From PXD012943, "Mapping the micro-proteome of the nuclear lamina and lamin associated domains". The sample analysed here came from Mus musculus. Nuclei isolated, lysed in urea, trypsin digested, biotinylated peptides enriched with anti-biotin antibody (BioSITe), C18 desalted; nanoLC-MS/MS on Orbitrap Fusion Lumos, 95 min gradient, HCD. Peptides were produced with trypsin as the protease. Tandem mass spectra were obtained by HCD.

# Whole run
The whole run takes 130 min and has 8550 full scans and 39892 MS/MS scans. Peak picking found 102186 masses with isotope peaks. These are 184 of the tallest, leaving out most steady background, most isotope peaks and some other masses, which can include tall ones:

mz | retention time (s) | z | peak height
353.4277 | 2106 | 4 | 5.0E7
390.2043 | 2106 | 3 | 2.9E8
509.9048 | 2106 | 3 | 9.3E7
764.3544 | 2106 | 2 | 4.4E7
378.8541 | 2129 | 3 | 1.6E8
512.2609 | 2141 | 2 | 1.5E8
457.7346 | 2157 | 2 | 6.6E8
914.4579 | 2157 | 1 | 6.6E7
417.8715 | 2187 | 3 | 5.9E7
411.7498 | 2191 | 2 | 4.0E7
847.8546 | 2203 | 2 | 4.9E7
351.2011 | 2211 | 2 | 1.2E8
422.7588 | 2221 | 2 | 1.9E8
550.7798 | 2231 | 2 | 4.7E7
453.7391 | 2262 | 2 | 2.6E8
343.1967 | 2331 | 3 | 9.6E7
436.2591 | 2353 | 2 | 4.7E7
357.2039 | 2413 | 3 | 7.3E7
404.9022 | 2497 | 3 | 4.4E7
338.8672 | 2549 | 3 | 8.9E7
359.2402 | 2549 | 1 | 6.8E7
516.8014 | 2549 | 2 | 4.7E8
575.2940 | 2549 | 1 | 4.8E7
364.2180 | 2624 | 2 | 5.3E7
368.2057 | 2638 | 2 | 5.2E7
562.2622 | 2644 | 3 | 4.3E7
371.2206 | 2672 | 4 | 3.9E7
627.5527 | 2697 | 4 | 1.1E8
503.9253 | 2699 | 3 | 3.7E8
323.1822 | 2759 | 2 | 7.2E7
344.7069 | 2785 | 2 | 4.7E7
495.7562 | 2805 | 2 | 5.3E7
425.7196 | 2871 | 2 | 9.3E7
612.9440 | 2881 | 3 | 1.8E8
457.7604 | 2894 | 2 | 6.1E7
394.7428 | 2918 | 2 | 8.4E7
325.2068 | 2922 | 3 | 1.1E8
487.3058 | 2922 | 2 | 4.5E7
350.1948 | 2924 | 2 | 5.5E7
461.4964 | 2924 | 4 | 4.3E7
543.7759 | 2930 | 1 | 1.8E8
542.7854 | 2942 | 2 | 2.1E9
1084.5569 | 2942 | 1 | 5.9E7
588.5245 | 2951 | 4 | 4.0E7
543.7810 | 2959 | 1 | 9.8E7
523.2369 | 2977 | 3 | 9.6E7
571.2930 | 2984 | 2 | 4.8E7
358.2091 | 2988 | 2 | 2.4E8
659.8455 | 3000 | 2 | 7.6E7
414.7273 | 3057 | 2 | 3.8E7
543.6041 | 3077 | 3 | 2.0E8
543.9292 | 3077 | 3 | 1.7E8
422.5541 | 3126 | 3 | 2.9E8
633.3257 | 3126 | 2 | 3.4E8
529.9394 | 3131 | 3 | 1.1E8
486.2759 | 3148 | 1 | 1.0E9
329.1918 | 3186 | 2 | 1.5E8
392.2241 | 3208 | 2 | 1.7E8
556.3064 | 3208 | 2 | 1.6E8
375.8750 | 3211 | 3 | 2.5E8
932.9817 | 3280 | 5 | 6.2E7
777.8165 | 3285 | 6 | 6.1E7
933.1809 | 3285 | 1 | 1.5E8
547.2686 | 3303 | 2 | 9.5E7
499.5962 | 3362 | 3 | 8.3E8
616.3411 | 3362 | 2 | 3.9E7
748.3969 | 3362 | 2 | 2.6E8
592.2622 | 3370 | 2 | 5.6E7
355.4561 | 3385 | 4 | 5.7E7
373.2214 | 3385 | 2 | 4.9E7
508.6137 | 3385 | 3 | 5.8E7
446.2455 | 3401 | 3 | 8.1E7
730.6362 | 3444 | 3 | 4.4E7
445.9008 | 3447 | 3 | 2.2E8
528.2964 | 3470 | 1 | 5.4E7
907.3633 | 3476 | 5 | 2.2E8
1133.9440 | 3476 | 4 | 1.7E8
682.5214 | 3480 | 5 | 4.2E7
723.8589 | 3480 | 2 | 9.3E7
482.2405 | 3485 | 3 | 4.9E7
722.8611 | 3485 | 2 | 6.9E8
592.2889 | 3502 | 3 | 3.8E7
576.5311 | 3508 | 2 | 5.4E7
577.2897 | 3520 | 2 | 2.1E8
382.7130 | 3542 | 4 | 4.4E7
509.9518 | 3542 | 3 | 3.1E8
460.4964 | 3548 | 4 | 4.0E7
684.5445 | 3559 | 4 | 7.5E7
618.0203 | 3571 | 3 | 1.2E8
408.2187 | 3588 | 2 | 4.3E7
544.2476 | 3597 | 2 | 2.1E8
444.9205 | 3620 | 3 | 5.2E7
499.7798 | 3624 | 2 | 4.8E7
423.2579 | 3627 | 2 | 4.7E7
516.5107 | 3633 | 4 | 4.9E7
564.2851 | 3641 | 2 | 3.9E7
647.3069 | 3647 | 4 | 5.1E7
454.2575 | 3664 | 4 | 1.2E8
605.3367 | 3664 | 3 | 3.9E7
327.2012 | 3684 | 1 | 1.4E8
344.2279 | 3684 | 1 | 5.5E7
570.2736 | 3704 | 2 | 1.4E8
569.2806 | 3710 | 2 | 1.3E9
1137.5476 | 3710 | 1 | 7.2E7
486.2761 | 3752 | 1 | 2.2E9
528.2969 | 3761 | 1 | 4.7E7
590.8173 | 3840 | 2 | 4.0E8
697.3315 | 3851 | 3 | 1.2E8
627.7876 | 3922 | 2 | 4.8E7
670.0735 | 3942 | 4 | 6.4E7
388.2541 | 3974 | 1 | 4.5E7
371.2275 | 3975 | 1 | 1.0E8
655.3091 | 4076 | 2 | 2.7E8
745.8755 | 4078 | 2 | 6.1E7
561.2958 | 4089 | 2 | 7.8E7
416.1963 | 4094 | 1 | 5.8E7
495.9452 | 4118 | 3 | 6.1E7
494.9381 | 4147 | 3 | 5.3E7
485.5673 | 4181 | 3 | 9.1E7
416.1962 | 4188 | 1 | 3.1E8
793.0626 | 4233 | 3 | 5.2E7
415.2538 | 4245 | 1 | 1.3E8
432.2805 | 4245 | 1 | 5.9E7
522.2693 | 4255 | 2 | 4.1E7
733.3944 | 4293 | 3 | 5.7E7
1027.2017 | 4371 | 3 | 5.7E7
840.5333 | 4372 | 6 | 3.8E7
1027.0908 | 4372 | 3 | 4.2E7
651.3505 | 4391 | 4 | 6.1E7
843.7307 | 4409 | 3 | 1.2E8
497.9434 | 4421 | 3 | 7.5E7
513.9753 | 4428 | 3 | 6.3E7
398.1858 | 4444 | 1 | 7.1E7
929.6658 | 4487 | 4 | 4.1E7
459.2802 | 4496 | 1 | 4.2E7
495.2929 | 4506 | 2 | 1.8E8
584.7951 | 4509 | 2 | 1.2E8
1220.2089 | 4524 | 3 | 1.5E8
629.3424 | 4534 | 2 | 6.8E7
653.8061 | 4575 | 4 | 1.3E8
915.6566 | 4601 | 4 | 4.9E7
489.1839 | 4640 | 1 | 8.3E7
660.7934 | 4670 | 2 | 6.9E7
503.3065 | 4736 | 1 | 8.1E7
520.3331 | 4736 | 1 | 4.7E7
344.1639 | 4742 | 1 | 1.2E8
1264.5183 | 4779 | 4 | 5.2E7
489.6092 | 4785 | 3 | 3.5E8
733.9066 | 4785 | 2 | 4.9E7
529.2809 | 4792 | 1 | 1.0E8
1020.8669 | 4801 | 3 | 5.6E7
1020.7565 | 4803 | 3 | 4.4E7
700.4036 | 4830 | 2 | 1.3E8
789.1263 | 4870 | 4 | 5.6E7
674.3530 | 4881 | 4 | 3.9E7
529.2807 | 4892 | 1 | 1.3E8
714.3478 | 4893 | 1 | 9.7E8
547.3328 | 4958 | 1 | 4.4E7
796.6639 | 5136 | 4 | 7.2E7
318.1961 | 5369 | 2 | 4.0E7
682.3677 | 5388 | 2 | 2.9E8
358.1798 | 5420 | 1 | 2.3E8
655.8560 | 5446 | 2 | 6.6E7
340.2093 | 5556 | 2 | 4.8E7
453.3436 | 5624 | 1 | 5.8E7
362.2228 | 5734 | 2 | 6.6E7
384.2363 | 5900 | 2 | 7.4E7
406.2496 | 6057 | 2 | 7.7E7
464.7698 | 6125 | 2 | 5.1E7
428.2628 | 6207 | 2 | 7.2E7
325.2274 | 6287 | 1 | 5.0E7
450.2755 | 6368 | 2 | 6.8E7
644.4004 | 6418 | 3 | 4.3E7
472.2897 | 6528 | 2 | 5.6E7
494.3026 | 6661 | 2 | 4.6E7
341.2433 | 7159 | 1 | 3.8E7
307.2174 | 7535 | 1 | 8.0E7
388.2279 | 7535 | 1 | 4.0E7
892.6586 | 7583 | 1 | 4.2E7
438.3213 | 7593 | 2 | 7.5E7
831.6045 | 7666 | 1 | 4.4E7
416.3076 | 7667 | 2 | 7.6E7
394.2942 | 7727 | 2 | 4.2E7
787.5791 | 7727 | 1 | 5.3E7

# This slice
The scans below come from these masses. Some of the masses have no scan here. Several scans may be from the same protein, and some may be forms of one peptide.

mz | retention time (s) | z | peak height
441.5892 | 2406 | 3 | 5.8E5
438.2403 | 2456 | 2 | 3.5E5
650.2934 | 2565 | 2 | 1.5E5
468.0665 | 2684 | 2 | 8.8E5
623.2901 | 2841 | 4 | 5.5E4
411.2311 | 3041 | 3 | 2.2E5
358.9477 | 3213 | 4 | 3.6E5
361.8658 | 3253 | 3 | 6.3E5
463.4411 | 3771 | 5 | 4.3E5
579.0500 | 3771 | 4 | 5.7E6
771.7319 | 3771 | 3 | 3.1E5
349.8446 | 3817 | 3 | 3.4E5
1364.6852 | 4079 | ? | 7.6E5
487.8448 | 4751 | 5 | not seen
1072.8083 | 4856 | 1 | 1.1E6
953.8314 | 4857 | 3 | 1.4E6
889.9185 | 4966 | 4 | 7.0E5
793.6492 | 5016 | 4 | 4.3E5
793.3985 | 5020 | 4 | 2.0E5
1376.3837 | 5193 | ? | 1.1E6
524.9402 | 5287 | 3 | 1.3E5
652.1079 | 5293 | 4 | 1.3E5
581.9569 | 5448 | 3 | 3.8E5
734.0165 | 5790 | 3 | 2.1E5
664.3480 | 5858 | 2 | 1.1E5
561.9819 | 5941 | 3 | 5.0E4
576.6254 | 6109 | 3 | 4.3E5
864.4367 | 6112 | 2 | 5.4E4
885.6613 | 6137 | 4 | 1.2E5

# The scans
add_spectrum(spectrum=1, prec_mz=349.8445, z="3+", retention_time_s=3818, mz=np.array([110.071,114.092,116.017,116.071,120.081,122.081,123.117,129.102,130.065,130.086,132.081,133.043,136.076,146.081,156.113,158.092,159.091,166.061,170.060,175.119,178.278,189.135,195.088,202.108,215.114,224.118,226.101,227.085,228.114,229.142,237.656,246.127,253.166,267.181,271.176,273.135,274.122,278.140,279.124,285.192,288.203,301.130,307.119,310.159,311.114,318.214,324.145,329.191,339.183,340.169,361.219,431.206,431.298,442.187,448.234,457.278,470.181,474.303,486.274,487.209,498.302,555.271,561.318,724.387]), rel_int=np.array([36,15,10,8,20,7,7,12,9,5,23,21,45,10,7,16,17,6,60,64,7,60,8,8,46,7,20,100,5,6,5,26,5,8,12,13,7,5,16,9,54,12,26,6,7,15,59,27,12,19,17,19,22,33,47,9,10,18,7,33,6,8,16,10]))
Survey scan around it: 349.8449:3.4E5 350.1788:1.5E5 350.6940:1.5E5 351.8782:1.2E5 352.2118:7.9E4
Best hit: WHYLC(cam)LR
Confidence: 99%
Protein: Fibroblast growth factor receptor substrate 2 (Frs2, Q8C180)
What each peak is:
| m/z | ion |
|---|---|
| 110.071 | H immonium |
| 133.043 | C(cam) immonium |
| 136.076 | Y immonium |
| 158.092 | y_1-NH3 |
| 159.091 | W immonium |
| 175.119 | y_1 |
| 271.176 | y_2-NH3 |
| 288.203 | y_2 |
| 324.145 | b_2 |
| 431.206 | y_3-NH3 |
| 448.234 | y_3 |
| 487.209 | b_3 |
| 561.318 | y_4 |
| 724.387 | y_5 |

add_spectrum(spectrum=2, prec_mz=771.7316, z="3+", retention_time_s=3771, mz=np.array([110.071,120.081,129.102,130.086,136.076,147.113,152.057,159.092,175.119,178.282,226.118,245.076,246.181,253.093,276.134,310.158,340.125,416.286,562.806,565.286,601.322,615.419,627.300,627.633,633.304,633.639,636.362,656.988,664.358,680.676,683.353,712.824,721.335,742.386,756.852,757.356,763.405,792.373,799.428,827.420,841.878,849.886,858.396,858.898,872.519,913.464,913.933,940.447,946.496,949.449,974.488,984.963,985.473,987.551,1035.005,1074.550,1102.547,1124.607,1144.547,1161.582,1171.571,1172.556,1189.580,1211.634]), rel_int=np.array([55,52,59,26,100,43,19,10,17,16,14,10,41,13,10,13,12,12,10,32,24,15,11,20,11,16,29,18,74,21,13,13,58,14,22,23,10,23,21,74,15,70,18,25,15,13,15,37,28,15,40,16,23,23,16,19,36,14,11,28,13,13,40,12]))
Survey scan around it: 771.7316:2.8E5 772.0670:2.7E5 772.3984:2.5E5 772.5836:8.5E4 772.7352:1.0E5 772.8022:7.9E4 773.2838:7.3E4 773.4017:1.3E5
Best hit: RGFGFVYFQSHDAADKAAVVK
Confidence: 99%
Protein: Heterogeneous nuclear ribonucleoprotein A0 (Hnrnpa0, Q9CX86)
What each peak is:
| m/z | ion |
|---|---|
| 110.071 | H immonium |
| 120.081 | F immonium |
| 129.102 | y_1-H2O |
| 130.086 | y_1-NH3 |
| 136.076 | Y immonium |
| 147.113 | y_1 |
| 246.181 | y_2 |
| 253.093 | int(HD) |
| 276.134 | int(FQ) |
| 340.125 | int(SHD) |
| 416.286 | y_4 |
| 562.806 | y_11 2+ |
| 565.286 | b_5 |
| 615.419 | y_6 |
| 636.362 | a_6 |
| 664.358 | b_6 |
| 712.824 | b_12-NH3 2+ |
| 721.335 | b_12 2+ |
| 756.852 | b_13 2+ |
| 757.356 | b_13 2+ 13C |
| 792.373 | b_14 2+ |
| 799.428 | a_7 |
| 827.420 | b_7 |
| 849.886 | b_15 2+ |
| 872.519 | y_9 |
| 913.933 | b_16 2+ |
| 940.447 | b_17-H2O 2+ |
| 946.496 | a_8 |
| 949.449 | b_17 2+ |
| 974.488 | b_8 |
| 984.963 | b_18 2+ |
| 985.473 | b_18 2+ 13C |
| 987.551 | y_10 |
| 1074.550 | a_9 |
| 1102.547 | b_9 |
| 1124.607 | y_11 |
| 1161.582 | a_10 |
| 1171.571 | b_10-H2O |
| 1172.556 | b_10-NH3 |
| 1189.580 | b_10 |
| 1211.634 | y_12 |

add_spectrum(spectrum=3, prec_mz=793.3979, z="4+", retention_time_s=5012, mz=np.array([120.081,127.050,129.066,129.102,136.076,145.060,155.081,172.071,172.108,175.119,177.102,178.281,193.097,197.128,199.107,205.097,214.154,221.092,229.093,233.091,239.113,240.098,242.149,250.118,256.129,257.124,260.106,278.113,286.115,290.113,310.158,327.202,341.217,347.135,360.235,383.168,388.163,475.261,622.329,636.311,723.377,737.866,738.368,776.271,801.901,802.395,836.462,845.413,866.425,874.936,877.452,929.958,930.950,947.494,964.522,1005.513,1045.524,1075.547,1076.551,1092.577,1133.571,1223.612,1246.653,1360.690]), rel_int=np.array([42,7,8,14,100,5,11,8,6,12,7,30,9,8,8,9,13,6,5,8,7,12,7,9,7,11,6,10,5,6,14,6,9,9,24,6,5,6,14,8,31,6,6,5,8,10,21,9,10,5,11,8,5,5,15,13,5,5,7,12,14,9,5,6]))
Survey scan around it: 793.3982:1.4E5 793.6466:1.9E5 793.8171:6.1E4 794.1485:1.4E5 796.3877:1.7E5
Best hit: QLFYK(bio)RPDFAQQQAMQQLTFDGKR
Confidence: 40%
Protein: pre-mRNA 3' end processing protein WDR33 (Wdr33, Q8K4P0), if the peptide is right
What each peak is:
| m/z | ion |
|---|---|
| 120.081 | F immonium |
| 136.076 | Y immonium |
| 172.108 | y_3-NH3 2+ |
| 175.119 | y_1 |
| 214.154 | a_2 |
| 242.149 | b_2 |
| 257.124 | int(QQ) |
| 260.106 | int(MQ) |
| 360.235 | y_3 |
| 388.163 | int(MQQ) |
| 475.261 | y_4 |
| 622.329 | y_5 |
| 723.377 | y_6 |
| 737.866 | b_10-H2O 2+ |
| 738.368 | b_10-H2O 2+ 13C |
| 801.901 | b_11-H2O 2+ |
| 802.395 | b_11-NH3 2+ |
| 836.462 | y_7 |
| 866.425 | b_12-NH3 2+ |
| 874.936 | b_12 2+ |
| 929.958 | b_13-H2O 2+ |
| 947.494 | y_8-NH3 |
| 964.522 | y_8 |
| 1045.524 | b_6-NH3 |
| 1075.547 | y_9-NH3 |
| 1076.551 | y_9-NH3 13C |
| 1092.577 | y_9 |
| 1223.612 | y_10 |

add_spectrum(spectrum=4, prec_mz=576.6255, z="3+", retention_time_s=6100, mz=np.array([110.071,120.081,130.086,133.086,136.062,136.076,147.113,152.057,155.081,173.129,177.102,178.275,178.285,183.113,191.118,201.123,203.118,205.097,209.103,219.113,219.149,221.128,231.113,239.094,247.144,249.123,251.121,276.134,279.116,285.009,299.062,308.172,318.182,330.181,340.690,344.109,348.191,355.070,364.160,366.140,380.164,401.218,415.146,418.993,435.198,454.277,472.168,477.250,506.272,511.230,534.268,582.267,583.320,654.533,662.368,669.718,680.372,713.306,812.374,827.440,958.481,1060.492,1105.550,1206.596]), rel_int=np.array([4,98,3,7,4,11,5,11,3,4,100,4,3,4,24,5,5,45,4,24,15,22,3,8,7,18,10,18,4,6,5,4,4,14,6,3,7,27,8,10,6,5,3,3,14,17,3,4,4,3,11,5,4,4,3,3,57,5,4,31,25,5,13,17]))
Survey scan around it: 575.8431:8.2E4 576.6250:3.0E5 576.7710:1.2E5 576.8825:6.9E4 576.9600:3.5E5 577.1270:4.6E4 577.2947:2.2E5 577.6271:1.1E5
Best hit: GFAFVTFMFPEHAVK
Confidence: 99%
Protein: Probable RNA-binding protein 19 (Rbm19, Q8R3C6)
What each peak is:
| m/z | ion |
|---|---|
| 110.071 | H immonium |
| 120.081 | F immonium |
| 130.086 | y_1-NH3 |
| 147.113 | y_1 |
| 173.129 | int(VT-CO) |
| 177.102 | a_2 |
| 183.113 | int(VT-H2O) |
| 191.118 | int(FA-CO) |
| 201.123 | int(VT) |
| 205.097 | b_2 |
| 209.103 | int(HA) |
| 219.113 | int(FA) |
| 219.149 | int(FV-CO) |
| 221.128 | int(TF-CO) |
| 231.113 | int(TF-H2O) |
| 247.144 | int(FV) |
| 249.123 | int(TF) |
| 251.121 | int(FM-CO) |
| 276.134 | b_3 |
| 279.116 | int(FM) |
| 308.172 | int(HAV) |
| 318.182 | int(AFV) |
| 330.181 | int(FVT-H2O) |
| 340.690 | y_6 2+ |
| 348.191 | int(FVT) |
| 364.160 | int(PEH) |
| 380.164 | int(TFM) |
| 435.198 | int(PEHA) |
| 454.277 | y_4 |
| 511.230 | int(FPEH) |
| 534.268 | int(PEHAV) |
| 583.320 | y_5 |
| 662.368 | y_6-H2O |
| 680.372 | y_6 |
| 827.440 | y_7 |
| 958.481 | y_8 |
| 1105.550 | y_9 |
| 1206.596 | y_10 |

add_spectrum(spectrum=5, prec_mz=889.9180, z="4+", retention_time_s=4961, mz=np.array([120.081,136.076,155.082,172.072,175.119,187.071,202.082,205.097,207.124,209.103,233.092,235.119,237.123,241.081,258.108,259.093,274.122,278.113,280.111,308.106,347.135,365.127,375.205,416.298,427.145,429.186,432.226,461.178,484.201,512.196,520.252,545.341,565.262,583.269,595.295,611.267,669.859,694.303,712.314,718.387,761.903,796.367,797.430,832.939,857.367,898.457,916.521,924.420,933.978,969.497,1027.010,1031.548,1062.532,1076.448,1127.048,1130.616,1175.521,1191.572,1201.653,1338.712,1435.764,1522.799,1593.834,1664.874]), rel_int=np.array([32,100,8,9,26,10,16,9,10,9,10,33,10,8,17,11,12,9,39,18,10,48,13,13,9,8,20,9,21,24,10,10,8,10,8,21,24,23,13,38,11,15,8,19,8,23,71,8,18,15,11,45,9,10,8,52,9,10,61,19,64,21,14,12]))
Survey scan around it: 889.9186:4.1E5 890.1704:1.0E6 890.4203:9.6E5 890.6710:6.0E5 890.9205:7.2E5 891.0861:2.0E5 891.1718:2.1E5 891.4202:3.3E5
Best hit: C(cam)FGFVTYSNVEEADAAMAASPHAVDGNTVELKR
Confidence: 99%
Protein: Heterogeneous nuclear ribonucleoprotein A0 (Hnrnpa0, Q9CX86)
What each peak is:
| m/z | ion |
|---|---|
| 120.081 | F immonium |
| 136.076 | Y immonium |
| 172.072 | int(GN) |
| 175.119 | y_1 |
| 187.071 | int(AD) |
| 202.082 | int(SN) |
| 205.097 | int(FG) |
| 207.124 | int(PH-CO) |
| 209.103 | int(HA) |
| 235.119 | int(PH) |
| 241.081 | int(EE-H2O) |
| 258.108 | int(ADA) |
| 259.093 | int(EE) |
| 274.122 | int(AAM) |
| 280.111 | a_2 |
| 308.106 | b_2 |
| 365.127 | b_3 |
| 416.298 | y_3 |
| 484.201 | a_4 |
| 512.196 | b_4 |
| 520.252 | int(PHAVD) |
| 545.341 | y_4 |
| 583.269 | a_5 |
| 611.267 | b_5 |
| 669.859 | y_12 2+ |
| 694.303 | b_6-H2O |
| 712.314 | b_6 |
| 718.387 | y_13 2+ |
| 761.903 | y_14 2+ |
| 832.939 | y_16 2+ |
| 857.367 | b_7-H2O |
| 898.457 | y_17 2+ |
| 916.521 | y_8 |
| 933.978 | y_18 2+ |
| 969.497 | y_19 2+ |
| 1027.010 | y_20 2+ |
| 1031.548 | y_9 |
| 1062.532 | y_21 2+ |
| 1076.448 | b_9 |
| 1127.048 | y_22 2+ |
| 1130.616 | y_10 |
| 1175.521 | b_10 |
| 1191.572 | y_23 2+ |
| 1201.653 | y_11 |
| 1338.712 | y_12 |
| 1435.764 | y_13 |
| 1522.799 | y_14 |
| 1593.834 | y_15 |
| 1664.874 | y_16 |

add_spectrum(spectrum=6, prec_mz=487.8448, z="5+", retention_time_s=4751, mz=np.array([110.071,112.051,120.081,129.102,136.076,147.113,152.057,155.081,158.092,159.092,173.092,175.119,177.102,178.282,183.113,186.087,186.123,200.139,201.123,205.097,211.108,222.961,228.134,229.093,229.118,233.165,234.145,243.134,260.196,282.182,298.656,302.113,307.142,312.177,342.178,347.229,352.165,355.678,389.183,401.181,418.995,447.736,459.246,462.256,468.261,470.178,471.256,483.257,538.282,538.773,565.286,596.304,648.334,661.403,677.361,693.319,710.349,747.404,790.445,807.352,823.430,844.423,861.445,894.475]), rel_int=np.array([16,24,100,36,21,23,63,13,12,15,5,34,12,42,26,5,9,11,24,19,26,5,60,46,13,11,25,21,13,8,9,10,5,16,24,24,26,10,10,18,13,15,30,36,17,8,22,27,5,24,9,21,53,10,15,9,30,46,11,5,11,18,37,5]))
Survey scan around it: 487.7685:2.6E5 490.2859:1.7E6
Best hit: FGFIGFKSEEEAQAALNHFHR
Confidence: 99%
Protein: Probable RNA-binding protein 19 (Rbm19, Q8R3C6)
What each peak is:
| m/z | ion |
|---|---|
| 110.071 | H immonium |
| 120.081 | F immonium |
| 158.092 | y_1-NH3 |
| 175.119 | y_1 |
| 177.102 | a_2 |
| 205.097 | b_2 |
| 298.656 | y_4 2+ |
| 312.177 | y_2 |
| 342.178 | int(AQAA) |
| 352.165 | b_3 |
| 355.678 | y_5 2+ |
| 447.736 | y_7 2+ |
| 459.246 | y_3 |
| 483.257 | y_8 2+ |
| 538.773 | y_9-NH3 2+ |
| 596.304 | y_4 |
| 693.319 | y_5-NH3 |
| 710.349 | y_5 |
| 823.430 | y_6 |
| 894.475 | y_7 |
Probable second peptide in the scan: LNVWDLSK/2 at m/z 487.77, with y_1 147.113, b_2 228.134, y_2 234.145, y_3 347.229, y_4 462.256, y_5 648.334, y_6 747.404, y_7 861.445

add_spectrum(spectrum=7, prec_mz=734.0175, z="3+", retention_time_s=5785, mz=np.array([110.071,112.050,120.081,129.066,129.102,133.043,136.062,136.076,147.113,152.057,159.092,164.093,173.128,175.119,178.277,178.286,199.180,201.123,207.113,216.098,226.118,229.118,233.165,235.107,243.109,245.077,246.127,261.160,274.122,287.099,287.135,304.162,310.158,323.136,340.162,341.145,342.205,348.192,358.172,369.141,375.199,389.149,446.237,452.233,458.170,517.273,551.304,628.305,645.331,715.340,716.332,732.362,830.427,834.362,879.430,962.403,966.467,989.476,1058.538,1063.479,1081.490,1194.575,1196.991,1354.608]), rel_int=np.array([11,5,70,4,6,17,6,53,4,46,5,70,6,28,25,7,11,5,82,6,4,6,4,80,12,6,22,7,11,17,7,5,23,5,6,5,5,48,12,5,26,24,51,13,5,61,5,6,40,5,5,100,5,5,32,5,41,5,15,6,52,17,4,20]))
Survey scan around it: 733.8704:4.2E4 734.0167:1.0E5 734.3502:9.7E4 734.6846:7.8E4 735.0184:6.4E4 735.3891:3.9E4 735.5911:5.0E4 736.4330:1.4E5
Best hit: SFLIDNGVC(cam)LDSFSQAAAER
Confidence: 99%
Protein: Probable RNA-binding protein 19 (Rbm19, Q8R3C6)
What each peak is:
| m/z | ion |
|---|---|
| 120.081 | F immonium |
| 133.043 | C(cam) immonium |
| 175.119 | y_1 |
| 201.123 | int(ID-CO) |
| 207.113 | a_2 |
| 216.098 | int(SQ) |
| 229.118 | int(ID) |
| 233.165 | int(FL-CO) |
| 235.107 | b_2 |
| 246.127 | int(C(cam)L-CO) |
| 261.160 | int(FL) |
| 274.122 | int(C(cam)L) |
| 287.099 | int(DNG) |
| 287.135 | y_2-NH3 |
| 304.162 | y_2 |
| 342.205 | int(LID) |
| 348.192 | b_3 |
| 358.172 | y_3-NH3 |
| 375.199 | y_3 |
| 389.149 | int(C(cam)LD) |
| 446.237 | y_4 |
| 517.273 | y_5 |
| 628.305 | y_6-NH3 |
| 645.331 | y_6 |
| 715.340 | y_7-NH3 |
| 732.362 | y_7 |
| 879.430 | y_8 |
| 966.467 | y_9 |
| 1063.479 | y_10-H2O |
| 1081.490 | y_10 |
| 1194.575 | y_11 |
| 1354.608 | y_12 |

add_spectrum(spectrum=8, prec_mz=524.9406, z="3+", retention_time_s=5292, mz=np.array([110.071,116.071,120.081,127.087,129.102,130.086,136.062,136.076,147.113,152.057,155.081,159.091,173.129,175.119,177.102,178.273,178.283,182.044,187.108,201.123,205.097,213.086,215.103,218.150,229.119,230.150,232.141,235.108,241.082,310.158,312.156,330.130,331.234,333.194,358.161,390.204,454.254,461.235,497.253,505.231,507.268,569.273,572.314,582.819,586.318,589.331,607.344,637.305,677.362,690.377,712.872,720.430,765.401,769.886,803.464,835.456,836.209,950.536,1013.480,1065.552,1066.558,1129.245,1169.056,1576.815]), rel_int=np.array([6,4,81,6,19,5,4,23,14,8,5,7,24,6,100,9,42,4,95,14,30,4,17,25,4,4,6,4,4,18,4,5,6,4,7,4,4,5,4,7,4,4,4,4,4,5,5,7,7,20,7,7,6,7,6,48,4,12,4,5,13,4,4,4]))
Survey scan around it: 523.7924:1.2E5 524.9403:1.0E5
Best hit: GFGFVDFITKQDAK
Confidence: 99%
Protein: Probable RNA-binding protein 19 (Rbm19, Q8R3C6)
What each peak is:
| m/z | ion |
|---|---|
| 120.081 | F immonium |
| 129.102 | y_1-H2O |
| 130.086 | y_1-NH3 |
| 147.113 | y_1 |
| 177.102 | a_2 |
| 201.123 | y_2-NH3 |
| 205.097 | b_2 |
| 218.150 | y_2 |
| 461.235 | y_4 |
| 582.819 | y_10 2+ |
| 589.331 | y_5 |
| 690.377 | y_6 |
| 803.464 | y_7 |
| 950.536 | y_8 |
| 1065.552 | y_9 |

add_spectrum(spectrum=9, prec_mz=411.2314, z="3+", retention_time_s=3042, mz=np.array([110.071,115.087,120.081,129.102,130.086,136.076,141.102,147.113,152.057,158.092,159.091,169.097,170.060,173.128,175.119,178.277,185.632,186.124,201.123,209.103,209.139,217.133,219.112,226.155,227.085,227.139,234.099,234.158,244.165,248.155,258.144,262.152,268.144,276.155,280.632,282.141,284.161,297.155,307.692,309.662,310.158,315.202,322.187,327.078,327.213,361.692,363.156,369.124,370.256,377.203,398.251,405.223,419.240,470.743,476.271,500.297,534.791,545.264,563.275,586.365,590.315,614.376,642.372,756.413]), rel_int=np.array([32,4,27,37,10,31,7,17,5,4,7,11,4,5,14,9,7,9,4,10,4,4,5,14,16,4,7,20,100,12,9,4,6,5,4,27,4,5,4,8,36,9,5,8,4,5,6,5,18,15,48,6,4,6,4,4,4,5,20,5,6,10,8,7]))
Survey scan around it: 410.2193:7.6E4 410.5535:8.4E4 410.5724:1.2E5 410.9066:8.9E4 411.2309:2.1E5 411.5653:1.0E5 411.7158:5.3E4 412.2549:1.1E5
Best hit: LRGAPFNVTEK
Confidence: 99%
Protein: Probable RNA-binding protein 19 (Rbm19, Q8R3C6)
What each peak is:
| m/z | ion |
|---|---|
| 120.081 | F immonium |
| 129.102 | y_1-H2O |
| 130.086 | y_1-NH3 |
| 147.113 | y_1 |
| 248.155 | b_5 2+ |
| 258.144 | y_2-H2O |
| 276.155 | y_2 |
| 327.213 | b_3 |
| 370.256 | a_4 |
| 377.203 | y_3 |
| 398.251 | b_4 |
| 405.223 | prec-H2O 3+ |
| 419.240 | b_8-H2O 2+ |
| 476.271 | y_4 |
| 590.315 | y_5 |
| 614.376 | a_6 |
| 642.372 | b_6 |
| 756.413 | b_7 |

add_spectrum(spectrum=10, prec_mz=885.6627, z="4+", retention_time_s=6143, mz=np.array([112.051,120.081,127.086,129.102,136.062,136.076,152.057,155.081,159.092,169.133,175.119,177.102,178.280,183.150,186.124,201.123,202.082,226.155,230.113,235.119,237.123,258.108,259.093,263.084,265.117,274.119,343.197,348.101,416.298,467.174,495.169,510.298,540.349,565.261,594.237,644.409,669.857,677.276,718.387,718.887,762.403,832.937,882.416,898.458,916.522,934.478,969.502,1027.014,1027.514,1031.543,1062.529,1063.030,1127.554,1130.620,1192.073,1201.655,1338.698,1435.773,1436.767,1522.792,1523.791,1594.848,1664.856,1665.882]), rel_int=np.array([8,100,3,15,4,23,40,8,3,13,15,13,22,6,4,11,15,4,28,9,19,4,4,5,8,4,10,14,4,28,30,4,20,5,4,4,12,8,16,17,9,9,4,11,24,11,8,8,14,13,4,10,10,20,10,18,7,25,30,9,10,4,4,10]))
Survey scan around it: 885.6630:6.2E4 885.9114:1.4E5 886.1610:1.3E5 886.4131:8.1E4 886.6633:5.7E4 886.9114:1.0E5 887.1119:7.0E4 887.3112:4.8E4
Compared with scan 5, the neutral mass is about 17.02 Da lighter. Shared peaks include that scan's y_13 2+, y_14, y_16, y_16 2+, y_17 2+, y_19 2+, y_20 2+ and y_21 2+. Shifted by that mass: scan 5's b_3 to 348.101, b_4 to 495.169, b_5 to 594.237.
Best hit: C(pyrocam)FGFVTYSNVEEADAAMAASPHAVDGNTVELKR
Confidence: 70%
Protein: Heterogeneous nuclear ribonucleoprotein A0 (Hnrnpa0, Q9CX86), if the peptide is right
What each peak is:
| m/z | ion |
|---|---|
| 120.081 | F immonium |
| 136.076 | Y immonium |
| 175.119 | y_1 |
| 201.123 | int(VT) |
| 202.082 | int(SN) |
| 230.113 | int(AAS) |
| 235.119 | int(PH) |
| 237.123 | int(TY-CO) |
| 258.108 | int(ADA) |
| 259.093 | int(EE) |
| 263.084 | a_2 |
| 265.117 | int(TY) |
| 348.101 | b_3 |
| 416.298 | y_3 |
| 467.174 | a_4 |
| 495.169 | b_4 |
| 594.237 | b_5 |
| 644.409 | y_5 |
| 669.857 | y_12 2+ |
| 677.276 | b_6-H2O |
| 718.387 | y_13 2+ |
| 718.887 | y_13 2+ 13C |
| 832.937 | y_16 2+ |
| 898.458 | y_17 2+ |
| 916.522 | y_8 |
| 969.502 | y_19 2+ |
| 1027.014 | y_20 2+ |
| 1027.514 | y_20 2+ 13C |
| 1031.543 | y_9 |
| 1062.529 | y_21 2+ |
| 1063.030 | y_21 2+ 13C |
| 1130.620 | y_10 |
| 1201.655 | y_11 |
| 1338.698 | y_12 |
| 1435.773 | y_13 |
| 1436.767 | y_13 13C |
| 1522.792 | y_14 |
| 1523.791 | y_14 13C |
| 1664.856 | y_16 |

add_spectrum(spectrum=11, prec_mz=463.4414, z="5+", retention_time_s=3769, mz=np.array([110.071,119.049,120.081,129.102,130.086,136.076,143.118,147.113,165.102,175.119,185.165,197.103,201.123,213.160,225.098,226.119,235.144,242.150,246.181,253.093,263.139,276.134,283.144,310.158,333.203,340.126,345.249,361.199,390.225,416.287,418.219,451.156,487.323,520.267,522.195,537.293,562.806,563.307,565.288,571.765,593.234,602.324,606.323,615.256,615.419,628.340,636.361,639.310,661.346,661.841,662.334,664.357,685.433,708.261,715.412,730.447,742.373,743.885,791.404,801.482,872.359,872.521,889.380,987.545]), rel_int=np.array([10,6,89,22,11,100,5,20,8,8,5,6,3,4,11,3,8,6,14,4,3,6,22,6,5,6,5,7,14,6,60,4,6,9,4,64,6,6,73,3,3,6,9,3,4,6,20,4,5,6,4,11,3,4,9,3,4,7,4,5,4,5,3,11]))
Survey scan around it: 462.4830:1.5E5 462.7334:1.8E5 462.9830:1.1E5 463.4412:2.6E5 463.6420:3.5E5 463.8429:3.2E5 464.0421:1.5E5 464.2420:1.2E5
Same neutral mass as scan 2, in a different charge state and at about the same time. The peaks in common include that scan's b_6, y_1, y_2, y_4, y_6, y_9, y_10 and y_11 2+.
Best hit: RGFGFVYFQSHDAADKAAVVK
Confidence: 99%
Protein: Heterogeneous nuclear ribonucleoprotein A0 (Hnrnpa0, Q9CX86)
What each peak is:
| m/z | ion |
|---|---|
| 110.071 | H immonium |
| 120.081 | F immonium |
| 129.102 | y_1-H2O |
| 130.086 | y_1-NH3 |
| 136.076 | Y immonium |
| 147.113 | y_1 |
| 197.103 | b_2-NH3 |
| 225.098 | int(SH) |
| 235.144 | int(VY-CO) |
| 242.150 | int(AAV) |
| 246.181 | y_2 |
| 253.093 | int(HD) |
| 263.139 | int(VY) |
| 276.134 | int(FQ) |
| 283.144 | b_5 2+ |
| 333.203 | a_3 |
| 340.126 | int(SHD) |
| 345.249 | y_3 |
| 361.199 | b_3 |
| 390.225 | a_4 |
| 416.287 | y_4 |
| 418.219 | b_4 |
| 487.323 | y_5 |
| 537.293 | a_5 |
| 562.806 | y_11 2+ |
| 563.307 | y_11 2+ 13C |
| 565.288 | b_5 |
| 606.323 | y_12 2+ |
| 615.419 | y_6 |
| 636.361 | a_6 |
| 661.346 | y_13-H2O 2+ |
| 661.841 | y_13-NH3 2+ |
| 664.357 | b_6 |
| 730.447 | y_7 |
| 743.885 | y_14 2+ |
| 801.482 | y_8 |
| 872.521 | y_9 |
| 987.545 | y_10 |

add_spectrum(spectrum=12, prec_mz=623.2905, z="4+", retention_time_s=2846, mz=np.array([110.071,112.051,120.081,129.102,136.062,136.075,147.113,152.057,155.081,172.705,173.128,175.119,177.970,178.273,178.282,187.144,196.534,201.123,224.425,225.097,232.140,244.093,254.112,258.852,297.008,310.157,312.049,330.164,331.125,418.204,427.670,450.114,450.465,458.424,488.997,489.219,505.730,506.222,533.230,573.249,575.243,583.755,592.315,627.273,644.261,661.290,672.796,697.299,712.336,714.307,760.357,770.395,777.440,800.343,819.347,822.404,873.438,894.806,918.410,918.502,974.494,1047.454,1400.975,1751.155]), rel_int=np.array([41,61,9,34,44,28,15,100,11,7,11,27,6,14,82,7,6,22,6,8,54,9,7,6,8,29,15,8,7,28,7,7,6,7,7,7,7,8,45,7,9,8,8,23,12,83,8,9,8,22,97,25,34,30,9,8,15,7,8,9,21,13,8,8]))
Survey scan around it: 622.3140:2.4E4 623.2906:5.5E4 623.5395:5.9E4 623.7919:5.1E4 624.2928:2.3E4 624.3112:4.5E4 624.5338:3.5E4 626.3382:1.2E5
Best hit: HSKDLEGDGASSSSSATIVQDADGR
Confidence: 90%
Protein: Nesprin-2 (Syne2, Q6ZWQ0)
What each peak is:
| m/z | ion |
|---|---|
| 110.071 | H immonium |
| 175.119 | y_1 |
| 225.097 | b_2 |
| 232.140 | y_2 |
| 244.093 | int(QD) |
| 331.125 | int(DGAS) |
| 418.204 | y_4 |
| 505.730 | b_10 2+ |
| 506.222 | b_16 3+ |
| 533.230 | y_5 |
| 583.755 | b_12-H2O 2+ |
| 627.273 | b_13-H2O 2+ |
| 644.261 | y_6-NH3 |
| 661.290 | y_6 |
| 714.307 | b_15-H2O 2+ |
| 760.357 | y_7 |
| 800.343 | b_17-H2O 2+ |
| 873.438 | y_8 |
| 974.494 | y_9 |

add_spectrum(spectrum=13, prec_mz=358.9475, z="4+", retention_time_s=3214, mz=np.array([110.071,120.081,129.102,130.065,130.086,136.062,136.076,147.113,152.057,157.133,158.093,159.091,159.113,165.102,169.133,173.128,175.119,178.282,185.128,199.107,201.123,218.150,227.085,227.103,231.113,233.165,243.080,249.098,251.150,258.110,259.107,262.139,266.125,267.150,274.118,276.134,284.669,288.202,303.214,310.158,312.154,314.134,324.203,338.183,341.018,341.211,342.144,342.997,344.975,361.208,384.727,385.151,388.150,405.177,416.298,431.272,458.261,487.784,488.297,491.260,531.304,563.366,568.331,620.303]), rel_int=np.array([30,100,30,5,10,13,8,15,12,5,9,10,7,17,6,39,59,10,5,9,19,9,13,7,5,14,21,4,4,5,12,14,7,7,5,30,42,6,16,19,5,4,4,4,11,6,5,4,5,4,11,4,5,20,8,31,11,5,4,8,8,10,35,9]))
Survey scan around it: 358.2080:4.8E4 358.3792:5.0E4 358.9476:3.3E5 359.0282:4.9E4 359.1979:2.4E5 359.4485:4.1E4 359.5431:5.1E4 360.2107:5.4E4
Best hit: FQEFLSIHQKR
Confidence: 99%
Protein: Probable RNA-binding protein 19 (Rbm19, Q8R3C6)
What each peak is:
| m/z | ion |
|---|---|
| 110.071 | H immonium |
| 120.081 | F immonium |
| 158.093 | y_1-NH3 |
| 173.128 | int(LS-CO) |
| 175.119 | y_1 |
| 201.123 | int(LS) |
| 251.150 | int(IH) |
| 258.110 | int(QE) |
| 259.107 | b_2-NH3 |
| 266.125 | int(HQ) |
| 276.134 | b_2 |
| 284.669 | y_4 2+ |
| 303.214 | y_2 |
| 338.183 | int(SIH) |
| 341.211 | y_5 2+ |
| 384.727 | y_6 2+ |
| 388.150 | b_3-NH3 |
| 405.177 | b_3 |
| 431.272 | y_3 |
| 568.331 | y_4 |

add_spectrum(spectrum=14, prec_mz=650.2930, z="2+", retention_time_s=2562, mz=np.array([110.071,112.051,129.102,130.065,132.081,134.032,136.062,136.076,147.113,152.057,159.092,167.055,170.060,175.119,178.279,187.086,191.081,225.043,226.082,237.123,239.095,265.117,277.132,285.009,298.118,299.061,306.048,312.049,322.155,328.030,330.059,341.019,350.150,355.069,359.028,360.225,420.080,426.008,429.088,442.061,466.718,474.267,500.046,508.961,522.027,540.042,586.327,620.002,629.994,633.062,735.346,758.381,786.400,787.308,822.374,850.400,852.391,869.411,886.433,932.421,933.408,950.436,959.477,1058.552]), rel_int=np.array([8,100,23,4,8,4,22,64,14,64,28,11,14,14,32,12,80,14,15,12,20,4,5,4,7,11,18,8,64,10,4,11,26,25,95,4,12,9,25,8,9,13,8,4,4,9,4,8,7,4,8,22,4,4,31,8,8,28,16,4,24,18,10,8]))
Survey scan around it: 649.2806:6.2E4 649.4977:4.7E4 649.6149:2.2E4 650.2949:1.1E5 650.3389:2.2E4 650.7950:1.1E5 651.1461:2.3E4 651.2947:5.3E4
Best hit: YWQSNM(ox)NNVK
Confidence: 99%
Protein: pre-mRNA 3' end processing protein WDR33 (Wdr33, Q8K4P0)
What each peak is:
| m/z | ion |
|---|---|
| 129.102 | y_1-H2O |
| 136.076 | Y immonium |
| 147.113 | y_1 |
| 159.092 | W immonium |
| 322.155 | a_2 |
| 350.150 | b_2 |
| 360.225 | y_3 |
| 466.718 | y_8-H2O 2+ |
| 474.267 | y_4 |
| 735.346 | y_6 |
| 758.381 | y_7-CH4SO |
| 822.374 | y_7 |
| 886.433 | y_8-CH4SO |
| 932.421 | y_8-H2O |
| 933.408 | y_8-NH3 |
| 950.436 | y_8 |

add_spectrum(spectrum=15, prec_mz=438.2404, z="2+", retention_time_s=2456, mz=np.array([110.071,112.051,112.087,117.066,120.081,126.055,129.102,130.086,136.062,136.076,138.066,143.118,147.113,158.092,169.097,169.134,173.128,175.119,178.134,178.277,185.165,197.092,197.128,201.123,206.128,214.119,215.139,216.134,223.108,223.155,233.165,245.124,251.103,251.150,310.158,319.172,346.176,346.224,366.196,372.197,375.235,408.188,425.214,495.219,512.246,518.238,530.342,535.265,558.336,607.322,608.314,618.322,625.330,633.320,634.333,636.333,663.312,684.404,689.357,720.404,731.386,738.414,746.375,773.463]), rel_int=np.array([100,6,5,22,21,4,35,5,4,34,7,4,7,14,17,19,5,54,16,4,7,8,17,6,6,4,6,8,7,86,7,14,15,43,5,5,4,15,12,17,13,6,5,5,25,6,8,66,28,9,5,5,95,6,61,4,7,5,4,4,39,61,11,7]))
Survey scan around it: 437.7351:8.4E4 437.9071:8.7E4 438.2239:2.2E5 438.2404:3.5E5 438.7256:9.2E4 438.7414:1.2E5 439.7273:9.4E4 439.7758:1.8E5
Best hit: HLLSYSR
Confidence: 99%
Protein: Nesprin-2 (Syne2, Q6ZWQ0)
What each peak is:
| m/z | ion |
|---|---|
| 110.071 | H immonium |
| 112.087 | R-NH3 immonium |
| 136.076 | Y immonium |
| 158.092 | y_1-NH3 |
| 173.128 | int(LS-CO) |
| 175.119 | y_1 |
| 201.123 | int(LS) |
| 223.108 | int(SY-CO) |
| 223.155 | a_2 |
| 245.124 | y_2-NH3 |
| 251.103 | int(SY) |
| 251.150 | b_2 |
| 346.224 | b_3-H2O |
| 408.188 | y_3-NH3 |
| 425.214 | y_3 |
| 495.219 | y_4-NH3 |
| 512.246 | y_4 |
| 607.322 | y_5-H2O |
| 625.330 | y_5 |
| 720.404 | y_6-H2O |
| 738.414 | y_6 |

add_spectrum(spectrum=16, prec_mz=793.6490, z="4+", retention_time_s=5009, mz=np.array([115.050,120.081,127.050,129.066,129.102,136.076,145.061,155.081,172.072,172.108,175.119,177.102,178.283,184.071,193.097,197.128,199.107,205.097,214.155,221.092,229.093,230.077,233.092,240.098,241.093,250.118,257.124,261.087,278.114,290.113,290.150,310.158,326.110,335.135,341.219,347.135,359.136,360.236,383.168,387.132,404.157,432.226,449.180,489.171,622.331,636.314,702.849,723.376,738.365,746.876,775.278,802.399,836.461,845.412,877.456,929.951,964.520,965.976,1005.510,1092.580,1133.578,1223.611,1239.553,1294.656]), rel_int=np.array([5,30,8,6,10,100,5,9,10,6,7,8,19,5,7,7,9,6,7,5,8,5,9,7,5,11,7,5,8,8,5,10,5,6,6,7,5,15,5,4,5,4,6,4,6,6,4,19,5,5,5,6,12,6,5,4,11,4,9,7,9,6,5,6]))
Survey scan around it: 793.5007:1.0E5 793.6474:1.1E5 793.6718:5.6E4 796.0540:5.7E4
Best hit: QLFYK(bio)RPDFAQQQAMQQLTFDGKR with an M+1 precursor
Confidence: 40%
Protein: pre-mRNA 3' end processing protein WDR33 (Wdr33, Q8K4P0), if the peptide is right
What each peak is:
| m/z | ion |
|---|---|
| 120.081 | F immonium |
| 136.076 | Y immonium |
| 172.108 | y_3-NH3 2+ |
| 175.119 | y_1 |
| 214.155 | a_2 |
| 257.124 | int(QQ) |
| 360.236 | y_3 |
| 432.226 | y_11 3+ |
| 622.331 | y_5 |
| 723.376 | y_6 |
| 738.365 | b_10-NH3 2+ |
| 746.876 | b_10 2+ |
| 836.461 | y_7 |
| 929.951 | b_13-H2O 2+ |
| 964.520 | y_8 |
| 1092.580 | y_9 |
| 1223.611 | y_10 |
| 1294.656 | y_11 |

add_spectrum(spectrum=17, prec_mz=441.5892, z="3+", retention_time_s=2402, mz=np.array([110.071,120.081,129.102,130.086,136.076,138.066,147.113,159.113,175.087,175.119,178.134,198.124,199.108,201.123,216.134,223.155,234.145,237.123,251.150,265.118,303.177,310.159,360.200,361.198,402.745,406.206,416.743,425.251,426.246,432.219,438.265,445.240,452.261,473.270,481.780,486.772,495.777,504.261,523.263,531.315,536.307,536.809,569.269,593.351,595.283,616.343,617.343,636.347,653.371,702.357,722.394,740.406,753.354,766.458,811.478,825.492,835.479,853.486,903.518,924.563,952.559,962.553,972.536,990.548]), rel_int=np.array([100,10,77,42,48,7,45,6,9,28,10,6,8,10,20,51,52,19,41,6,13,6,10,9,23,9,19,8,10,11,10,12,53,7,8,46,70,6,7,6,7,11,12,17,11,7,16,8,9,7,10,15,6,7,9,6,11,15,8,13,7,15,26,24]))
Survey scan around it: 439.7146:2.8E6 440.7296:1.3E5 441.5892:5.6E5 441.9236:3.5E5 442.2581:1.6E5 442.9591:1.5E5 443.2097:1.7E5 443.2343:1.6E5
Best hit: HLQRPSLASVSK
Confidence: 99%
Protein: Ribosomal RNA-processing protein 8 (Rrp8, Q9DB85)
What each peak is:
| m/z | ion |
|---|---|
| 110.071 | H immonium |
| 129.102 | y_1-H2O |
| 130.086 | y_1-NH3 |
| 147.113 | y_1 |
| 201.123 | int(SL) |
| 216.134 | y_2-H2O |
| 223.155 | a_2 |
| 234.145 | y_2 |
| 251.150 | b_2 |
| 360.200 | b_6 2+ |
| 361.198 | b_3-H2O |
| 416.743 | b_7 2+ |
| 452.261 | b_8 2+ |
| 473.270 | y_5-H2O |
| 486.772 | b_9-H2O 2+ |
| 495.777 | b_9 2+ |
| 536.307 | b_10-H2O 2+ |
| 536.809 | y_10 2+ |
| 593.351 | y_11 2+ |
| 903.518 | b_8 |
| 962.553 | a_9 |
| 972.536 | b_9-H2O |
| 990.548 | b_9 |

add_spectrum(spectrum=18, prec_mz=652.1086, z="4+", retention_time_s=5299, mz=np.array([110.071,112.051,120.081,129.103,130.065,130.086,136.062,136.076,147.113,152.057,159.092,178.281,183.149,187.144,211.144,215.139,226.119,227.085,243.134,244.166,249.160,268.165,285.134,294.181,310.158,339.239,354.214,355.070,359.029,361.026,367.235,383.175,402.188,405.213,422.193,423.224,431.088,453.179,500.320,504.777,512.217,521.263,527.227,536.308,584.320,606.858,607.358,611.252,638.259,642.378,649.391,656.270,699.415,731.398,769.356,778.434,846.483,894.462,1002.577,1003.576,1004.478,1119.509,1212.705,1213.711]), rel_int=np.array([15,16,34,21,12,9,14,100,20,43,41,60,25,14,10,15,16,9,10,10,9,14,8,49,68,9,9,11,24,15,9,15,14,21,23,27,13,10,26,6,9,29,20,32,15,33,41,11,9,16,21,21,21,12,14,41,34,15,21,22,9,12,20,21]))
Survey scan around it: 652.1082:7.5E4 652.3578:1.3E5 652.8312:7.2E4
Best hit: FHHVPLYLEWAPIGVFGAAPQKK
Confidence: 99%
Protein: Probable RNA-binding protein 19 (Rbm19, Q8R3C6)
What each peak is:
| m/z | ion |
|---|---|
| 110.071 | H immonium |
| 120.081 | F immonium |
| 129.103 | y_1-H2O |
| 130.086 | y_1-NH3 |
| 136.076 | Y immonium |
| 147.113 | y_1 |
| 159.092 | W immonium |
| 268.165 | int(PIG) |
| 285.134 | b_2 |
| 354.214 | int(PQK) |
| 367.235 | int(PIGV) |
| 422.193 | b_3 |
| 500.320 | y_4 |
| 521.263 | b_4 |
| 606.858 | y_12 2+ |
| 607.358 | y_12 2+ 13C |
| 642.378 | y_13 2+ |
| 699.415 | y_7 |
| 731.398 | b_6 |
| 846.483 | y_8 |
| 894.462 | b_7 |
| 1002.577 | y_10 |
| 1003.576 | y_10 13C |
| 1212.705 | y_12 |
| 1213.711 | y_12 13C |

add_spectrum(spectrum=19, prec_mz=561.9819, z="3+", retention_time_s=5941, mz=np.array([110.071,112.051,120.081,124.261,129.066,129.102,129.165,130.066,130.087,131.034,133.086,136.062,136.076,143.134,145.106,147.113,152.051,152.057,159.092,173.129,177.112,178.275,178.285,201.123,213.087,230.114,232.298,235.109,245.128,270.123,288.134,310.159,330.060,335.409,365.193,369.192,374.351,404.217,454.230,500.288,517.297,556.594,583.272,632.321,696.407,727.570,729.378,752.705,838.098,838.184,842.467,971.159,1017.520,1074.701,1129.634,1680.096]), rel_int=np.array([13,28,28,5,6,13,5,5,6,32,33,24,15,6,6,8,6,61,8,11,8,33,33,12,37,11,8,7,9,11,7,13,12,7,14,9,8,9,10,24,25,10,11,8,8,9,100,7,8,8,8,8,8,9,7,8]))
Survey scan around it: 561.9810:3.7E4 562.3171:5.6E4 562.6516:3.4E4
Best hit: WTVLITQLPDIQEK
Confidence: 99%
Protein: Nesprin-2 (Syne2, Q6ZWQ0)
What each peak is:
| m/z | ion |
|---|---|
| 129.102 | y_1-H2O |
| 130.066 | y_2-NH3 2+ |
| 130.087 | y_1-NH3 |
| 147.113 | y_1 |
| 159.092 | W immonium |
| 270.123 | b_2-H2O |
| 288.134 | b_2 |
| 365.193 | y_6 2+ |
| 369.192 | b_3-H2O |
| 404.217 | y_3 |
| 454.230 | int(QLPD) |
| 500.288 | b_4 |
| 517.297 | y_4 |
| 583.272 | int(PDIQE) |
| 632.321 | y_5 |
| 696.407 | b_6-H2O |
| 729.378 | y_6 |
| 842.467 | b_7 |

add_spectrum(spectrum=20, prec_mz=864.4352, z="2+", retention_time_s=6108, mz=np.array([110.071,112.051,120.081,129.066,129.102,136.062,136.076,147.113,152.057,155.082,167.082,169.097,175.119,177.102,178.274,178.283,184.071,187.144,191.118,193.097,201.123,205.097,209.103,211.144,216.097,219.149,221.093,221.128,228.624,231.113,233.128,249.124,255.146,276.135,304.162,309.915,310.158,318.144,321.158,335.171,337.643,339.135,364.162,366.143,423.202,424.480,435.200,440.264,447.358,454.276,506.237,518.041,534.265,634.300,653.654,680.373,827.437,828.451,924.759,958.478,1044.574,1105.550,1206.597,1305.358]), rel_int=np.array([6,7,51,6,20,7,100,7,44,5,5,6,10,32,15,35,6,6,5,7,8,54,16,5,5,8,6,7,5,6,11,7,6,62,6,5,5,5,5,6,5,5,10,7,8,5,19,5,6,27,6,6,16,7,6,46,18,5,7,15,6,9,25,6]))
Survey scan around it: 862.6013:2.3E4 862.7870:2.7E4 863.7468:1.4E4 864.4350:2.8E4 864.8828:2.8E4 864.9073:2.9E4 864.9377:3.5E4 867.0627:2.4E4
The same neutral mass as scan 4, in a different charge state and at about the same time. The peaks in common include that scan's b_3, y_1, y_4, y_6, y_7, y_8, y_9 and y_10.
Best hit: GFAFVTFMFPEHAVK
Confidence: 99%
Protein: Probable RNA-binding protein 19 (Rbm19, Q8R3C6)
What each peak is:
| m/z | ion |
|---|---|
| 110.071 | H immonium |
| 120.081 | F immonium |
| 129.102 | y_1-H2O |
| 147.113 | y_1 |
| 177.102 | a_2 |
| 201.123 | int(VT) |
| 205.097 | b_2 |
| 209.103 | int(HA) |
| 221.128 | int(TF-CO) |
| 231.113 | int(TF-H2O) |
| 249.124 | int(TF) |
| 276.135 | b_3 |
| 364.162 | int(PEH) |
| 423.202 | b_4 |
| 435.200 | int(PEHA) |
| 454.276 | y_4 |
| 534.265 | int(PEHAV) |
| 680.373 | y_6 |
| 827.437 | y_7 |
| 958.478 | y_8 |
| 1105.550 | y_9 |
| 1206.597 | y_10 |

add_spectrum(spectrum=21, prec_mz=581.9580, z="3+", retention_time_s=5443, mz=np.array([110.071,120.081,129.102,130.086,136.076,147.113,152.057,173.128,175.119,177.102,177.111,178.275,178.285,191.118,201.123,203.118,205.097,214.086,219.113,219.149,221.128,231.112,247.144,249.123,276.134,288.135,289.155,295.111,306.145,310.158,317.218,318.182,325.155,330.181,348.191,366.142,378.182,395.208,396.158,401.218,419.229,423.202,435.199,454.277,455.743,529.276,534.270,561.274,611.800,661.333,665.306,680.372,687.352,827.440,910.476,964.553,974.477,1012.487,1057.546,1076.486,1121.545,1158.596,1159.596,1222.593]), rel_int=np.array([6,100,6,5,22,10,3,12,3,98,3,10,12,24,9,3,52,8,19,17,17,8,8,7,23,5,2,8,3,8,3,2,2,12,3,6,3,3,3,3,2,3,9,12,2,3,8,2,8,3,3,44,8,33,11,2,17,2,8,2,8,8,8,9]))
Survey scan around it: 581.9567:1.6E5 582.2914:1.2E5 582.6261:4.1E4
Compared with scan 20, this peptide measures about 16.00 Da heavier. The peaks in common include that scan's b_2, b_3, b_4, y_1, y_4, y_6 and y_7. Moved by the same mass: scan 20's y_8 to 974.477, y_9 to 1121.545, y_10 to 1222.593.
Best hit: GFAFVTFM(ox)FPEHAVK
Confidence: 99%
Protein: Probable RNA-binding protein 19 (Rbm19, Q8R3C6)
What each peak is:
| m/z | ion |
|---|---|
| 110.071 | H immonium |
| 120.081 | F immonium |
| 129.102 | y_1-H2O |
| 130.086 | y_1-NH3 |
| 147.113 | y_1 |
| 173.128 | int(VT-CO) |
| 177.102 | a_2 |
| 191.118 | int(FA-CO) |
| 201.123 | int(VT) |
| 205.097 | b_2 |
| 219.113 | int(FA) |
| 219.149 | int(FV-CO) |
| 221.128 | int(TF-CO) |
| 231.112 | int(TF-H2O) |
| 247.144 | int(FV) |
| 249.123 | int(TF) |
| 276.134 | b_3 |
| 295.111 | int(FM(ox)) |
| 317.218 | y_3 |
| 318.182 | int(AFV) |
| 330.181 | int(FVT-H2O) |
| 348.191 | int(FVT) |
| 395.208 | a_4 |
| 396.158 | int(TFM(ox)) |
| 419.229 | int(AFVT) |
| 423.202 | b_4 |
| 435.199 | int(PEHA) |
| 454.277 | y_4 |
| 529.276 | y_9-CH4SO 2+ |
| 534.270 | int(PEHAV) |
| 561.274 | y_9 2+ |
| 611.800 | y_10 2+ |
| 661.333 | y_11 2+ |
| 680.372 | y_6 |
| 827.440 | y_7 |
| 910.476 | y_8-CH4SO |
| 974.477 | y_8 |
| 1057.546 | y_9-CH4SO |
| 1121.545 | y_9 |
| 1158.596 | y_10-CH4SO |
| 1159.596 | y_10-CH4SO 13C |
| 1222.593 | y_10 |

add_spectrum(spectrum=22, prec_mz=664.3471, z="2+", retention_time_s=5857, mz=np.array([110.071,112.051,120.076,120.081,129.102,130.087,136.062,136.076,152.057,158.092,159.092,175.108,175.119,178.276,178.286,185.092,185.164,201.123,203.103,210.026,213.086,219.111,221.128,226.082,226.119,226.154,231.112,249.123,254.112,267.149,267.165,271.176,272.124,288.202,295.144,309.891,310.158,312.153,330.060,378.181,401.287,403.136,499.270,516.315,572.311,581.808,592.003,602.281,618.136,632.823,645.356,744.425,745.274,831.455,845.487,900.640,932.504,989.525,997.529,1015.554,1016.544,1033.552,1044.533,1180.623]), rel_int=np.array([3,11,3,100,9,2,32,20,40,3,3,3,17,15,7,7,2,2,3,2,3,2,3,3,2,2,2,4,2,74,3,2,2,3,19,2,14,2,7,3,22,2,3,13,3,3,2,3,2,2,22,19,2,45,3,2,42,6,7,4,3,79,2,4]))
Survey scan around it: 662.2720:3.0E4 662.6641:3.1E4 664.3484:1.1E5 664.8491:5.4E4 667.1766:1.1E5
Best hit: FFTTSVEDLLR
Confidence: 99%
Protein: Nesprin-2 (Syne2, Q6ZWQ0)
What each peak is:
| m/z | ion |
|---|---|
| 120.081 | F immonium |
| 158.092 | y_1-NH3 |
| 175.108 | int(TT-CO) |
| 175.119 | y_1 |
| 185.092 | int(TT-H2O) |
| 203.103 | int(TT) |
| 221.128 | int(FT-CO) |
| 231.112 | int(FT-H2O) |
| 249.123 | int(FT) |
| 267.149 | a_2 |
| 271.176 | y_2-NH3 |
| 288.202 | y_2 |
| 295.144 | b_2 |
| 378.181 | b_3-H2O |
| 401.287 | y_3 |
| 516.315 | y_4 |
| 581.808 | y_10-H2O 2+ |
| 645.356 | y_5 |
| 744.425 | y_6 |
| 831.455 | y_7 |
| 932.504 | y_8 |
| 1033.552 | y_9 |
| 1180.623 | y_10 |

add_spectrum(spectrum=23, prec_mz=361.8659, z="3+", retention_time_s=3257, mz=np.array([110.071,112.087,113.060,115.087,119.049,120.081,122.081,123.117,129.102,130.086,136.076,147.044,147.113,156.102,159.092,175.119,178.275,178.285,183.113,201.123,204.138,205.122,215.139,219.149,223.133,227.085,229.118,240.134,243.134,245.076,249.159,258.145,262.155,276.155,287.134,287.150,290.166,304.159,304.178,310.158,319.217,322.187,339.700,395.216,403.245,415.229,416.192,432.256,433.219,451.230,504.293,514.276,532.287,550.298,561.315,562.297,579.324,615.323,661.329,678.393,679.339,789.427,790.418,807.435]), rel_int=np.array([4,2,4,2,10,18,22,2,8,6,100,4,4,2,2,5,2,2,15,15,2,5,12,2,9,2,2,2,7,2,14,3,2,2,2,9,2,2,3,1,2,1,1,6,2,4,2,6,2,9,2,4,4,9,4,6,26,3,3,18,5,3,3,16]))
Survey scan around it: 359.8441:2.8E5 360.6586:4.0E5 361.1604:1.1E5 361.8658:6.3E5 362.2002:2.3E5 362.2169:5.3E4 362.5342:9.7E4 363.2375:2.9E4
Best hit: YIEVFREK
Confidence: 99%
Protein: Probable RNA-binding protein 19 (Rbm19, Q8R3C6)
What each peak is:
| m/z | ion |
|---|---|
| 112.087 | R-NH3 immonium |
| 120.081 | F immonium |
| 129.102 | y_1-H2O |
| 130.086 | y_1-NH3 |
| 136.076 | Y immonium |
| 147.113 | y_1 |
| 201.123 | int(EV-CO) |
| 215.139 | int(IE-CO) |
| 229.118 | int(EV) |
| 243.134 | int(IE) |
| 249.159 | a_2 |
| 258.145 | y_2-H2O |
| 276.155 | y_2 |
| 290.166 | y_4 2+ |
| 304.178 | int(FR) |
| 339.700 | y_5 2+ |
| 395.216 | y_6-H2O 2+ |
| 403.245 | int(VFR) |
| 415.229 | y_3-NH3 |
| 432.256 | y_3 |
| 433.219 | int(FRE) |
| 532.287 | int(EVFR) |
| 561.315 | y_4-H2O |
| 562.297 | y_4-NH3 |
| 579.324 | y_4 |
| 678.393 | y_5 |
| 789.427 | y_6-H2O |
| 790.418 | b_6-H2O |
| 807.435 | y_6 |

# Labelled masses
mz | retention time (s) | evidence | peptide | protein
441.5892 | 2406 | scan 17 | HLQRPSLASVSK | Rrp8
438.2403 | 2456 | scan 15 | HLLSYSR | Syne2
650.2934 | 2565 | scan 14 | YWQSNM(ox)NNVK | Wdr33
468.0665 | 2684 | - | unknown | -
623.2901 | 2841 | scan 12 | HSKDLEGDGASSSSSATIVQDADGR | Syne2
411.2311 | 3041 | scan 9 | LRGAPFNVTEK | Rbm19
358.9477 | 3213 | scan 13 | FQEFLSIHQKR | Rbm19
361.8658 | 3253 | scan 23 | YIEVFREK | Rbm19
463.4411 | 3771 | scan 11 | RGFGFVYFQSHDAADKAAVVK | Hnrnpa0
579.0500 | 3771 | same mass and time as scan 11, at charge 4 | RGFGFVYFQSHDAADKAAVVK | Hnrnpa0
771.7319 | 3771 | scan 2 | RGFGFVYFQSHDAADKAAVVK | Hnrnpa0
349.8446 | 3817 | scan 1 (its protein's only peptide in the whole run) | WHYLC(cam)LR | Frs2 (rests on one peptide)
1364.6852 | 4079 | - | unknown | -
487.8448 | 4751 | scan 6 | FGFIGFKSEEEAQAALNHFHR | Rbm19
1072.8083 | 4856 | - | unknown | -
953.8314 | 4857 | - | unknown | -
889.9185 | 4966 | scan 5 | C(cam)FGFVTYSNVEEADAAMAASPHAVDGNTVELKR | Hnrnpa0
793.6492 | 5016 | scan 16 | QLFYK(bio)RPDFAQQQAMQQLTFDGKR with an M+1 precursor (only a guess) | Wdr33, if the peptide is right
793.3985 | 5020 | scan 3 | QLFYK(bio)RPDFAQQQAMQQLTFDGKR (only a guess) | Wdr33, if the peptide is right
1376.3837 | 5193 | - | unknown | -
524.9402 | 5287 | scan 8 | GFGFVDFITKQDAK | Rbm19
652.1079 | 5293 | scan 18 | FHHVPLYLEWAPIGVFGAAPQKK | Rbm19
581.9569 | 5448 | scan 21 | GFAFVTFM(ox)FPEHAVK | Rbm19
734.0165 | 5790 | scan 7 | SFLIDNGVC(cam)LDSFSQAAAER | Rbm19
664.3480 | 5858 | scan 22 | FFTTSVEDLLR | Syne2
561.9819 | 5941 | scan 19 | WTVLITQLPDIQEK | Syne2
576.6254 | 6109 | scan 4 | GFAFVTFMFPEHAVK | Rbm19
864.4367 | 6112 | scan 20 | GFAFVTFMFPEHAVK | Rbm19
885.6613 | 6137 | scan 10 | C(pyrocam)FGFVTYSNVEEADAAMAASPHAVDGNTVELKR (uncertain) | Hnrnpa0, if the peptide is right

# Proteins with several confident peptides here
- Scans 2, 5 and 11: 2 peptides of Heterogeneous nuclear ribonucleoprotein A0 (Hnrnpa0, Q9CX86). These scans cover residues 49-81 and 139-159 of its 305 residues. Scan 10 may belong here too.
- Scans 4, 6, 7, 8, 9, 13, 18, 20, 21 and 23: 8 peptides of Probable RNA-binding protein 19 (Rbm19, Q8R3C6). These scans cover residues 44-64, 132-142, 297-307, 360-367, 442-456, 562-581, 644-666 and 867-880 of its 952 residues.
- Scans 12, 15, 19 and 22: 4 peptides of Nesprin-2 (Syne2, Q6ZWQ0). These scans cover residues 4134-4158, 4931-4937, 5023-5036 and 5691-5701 of its 6874 residues.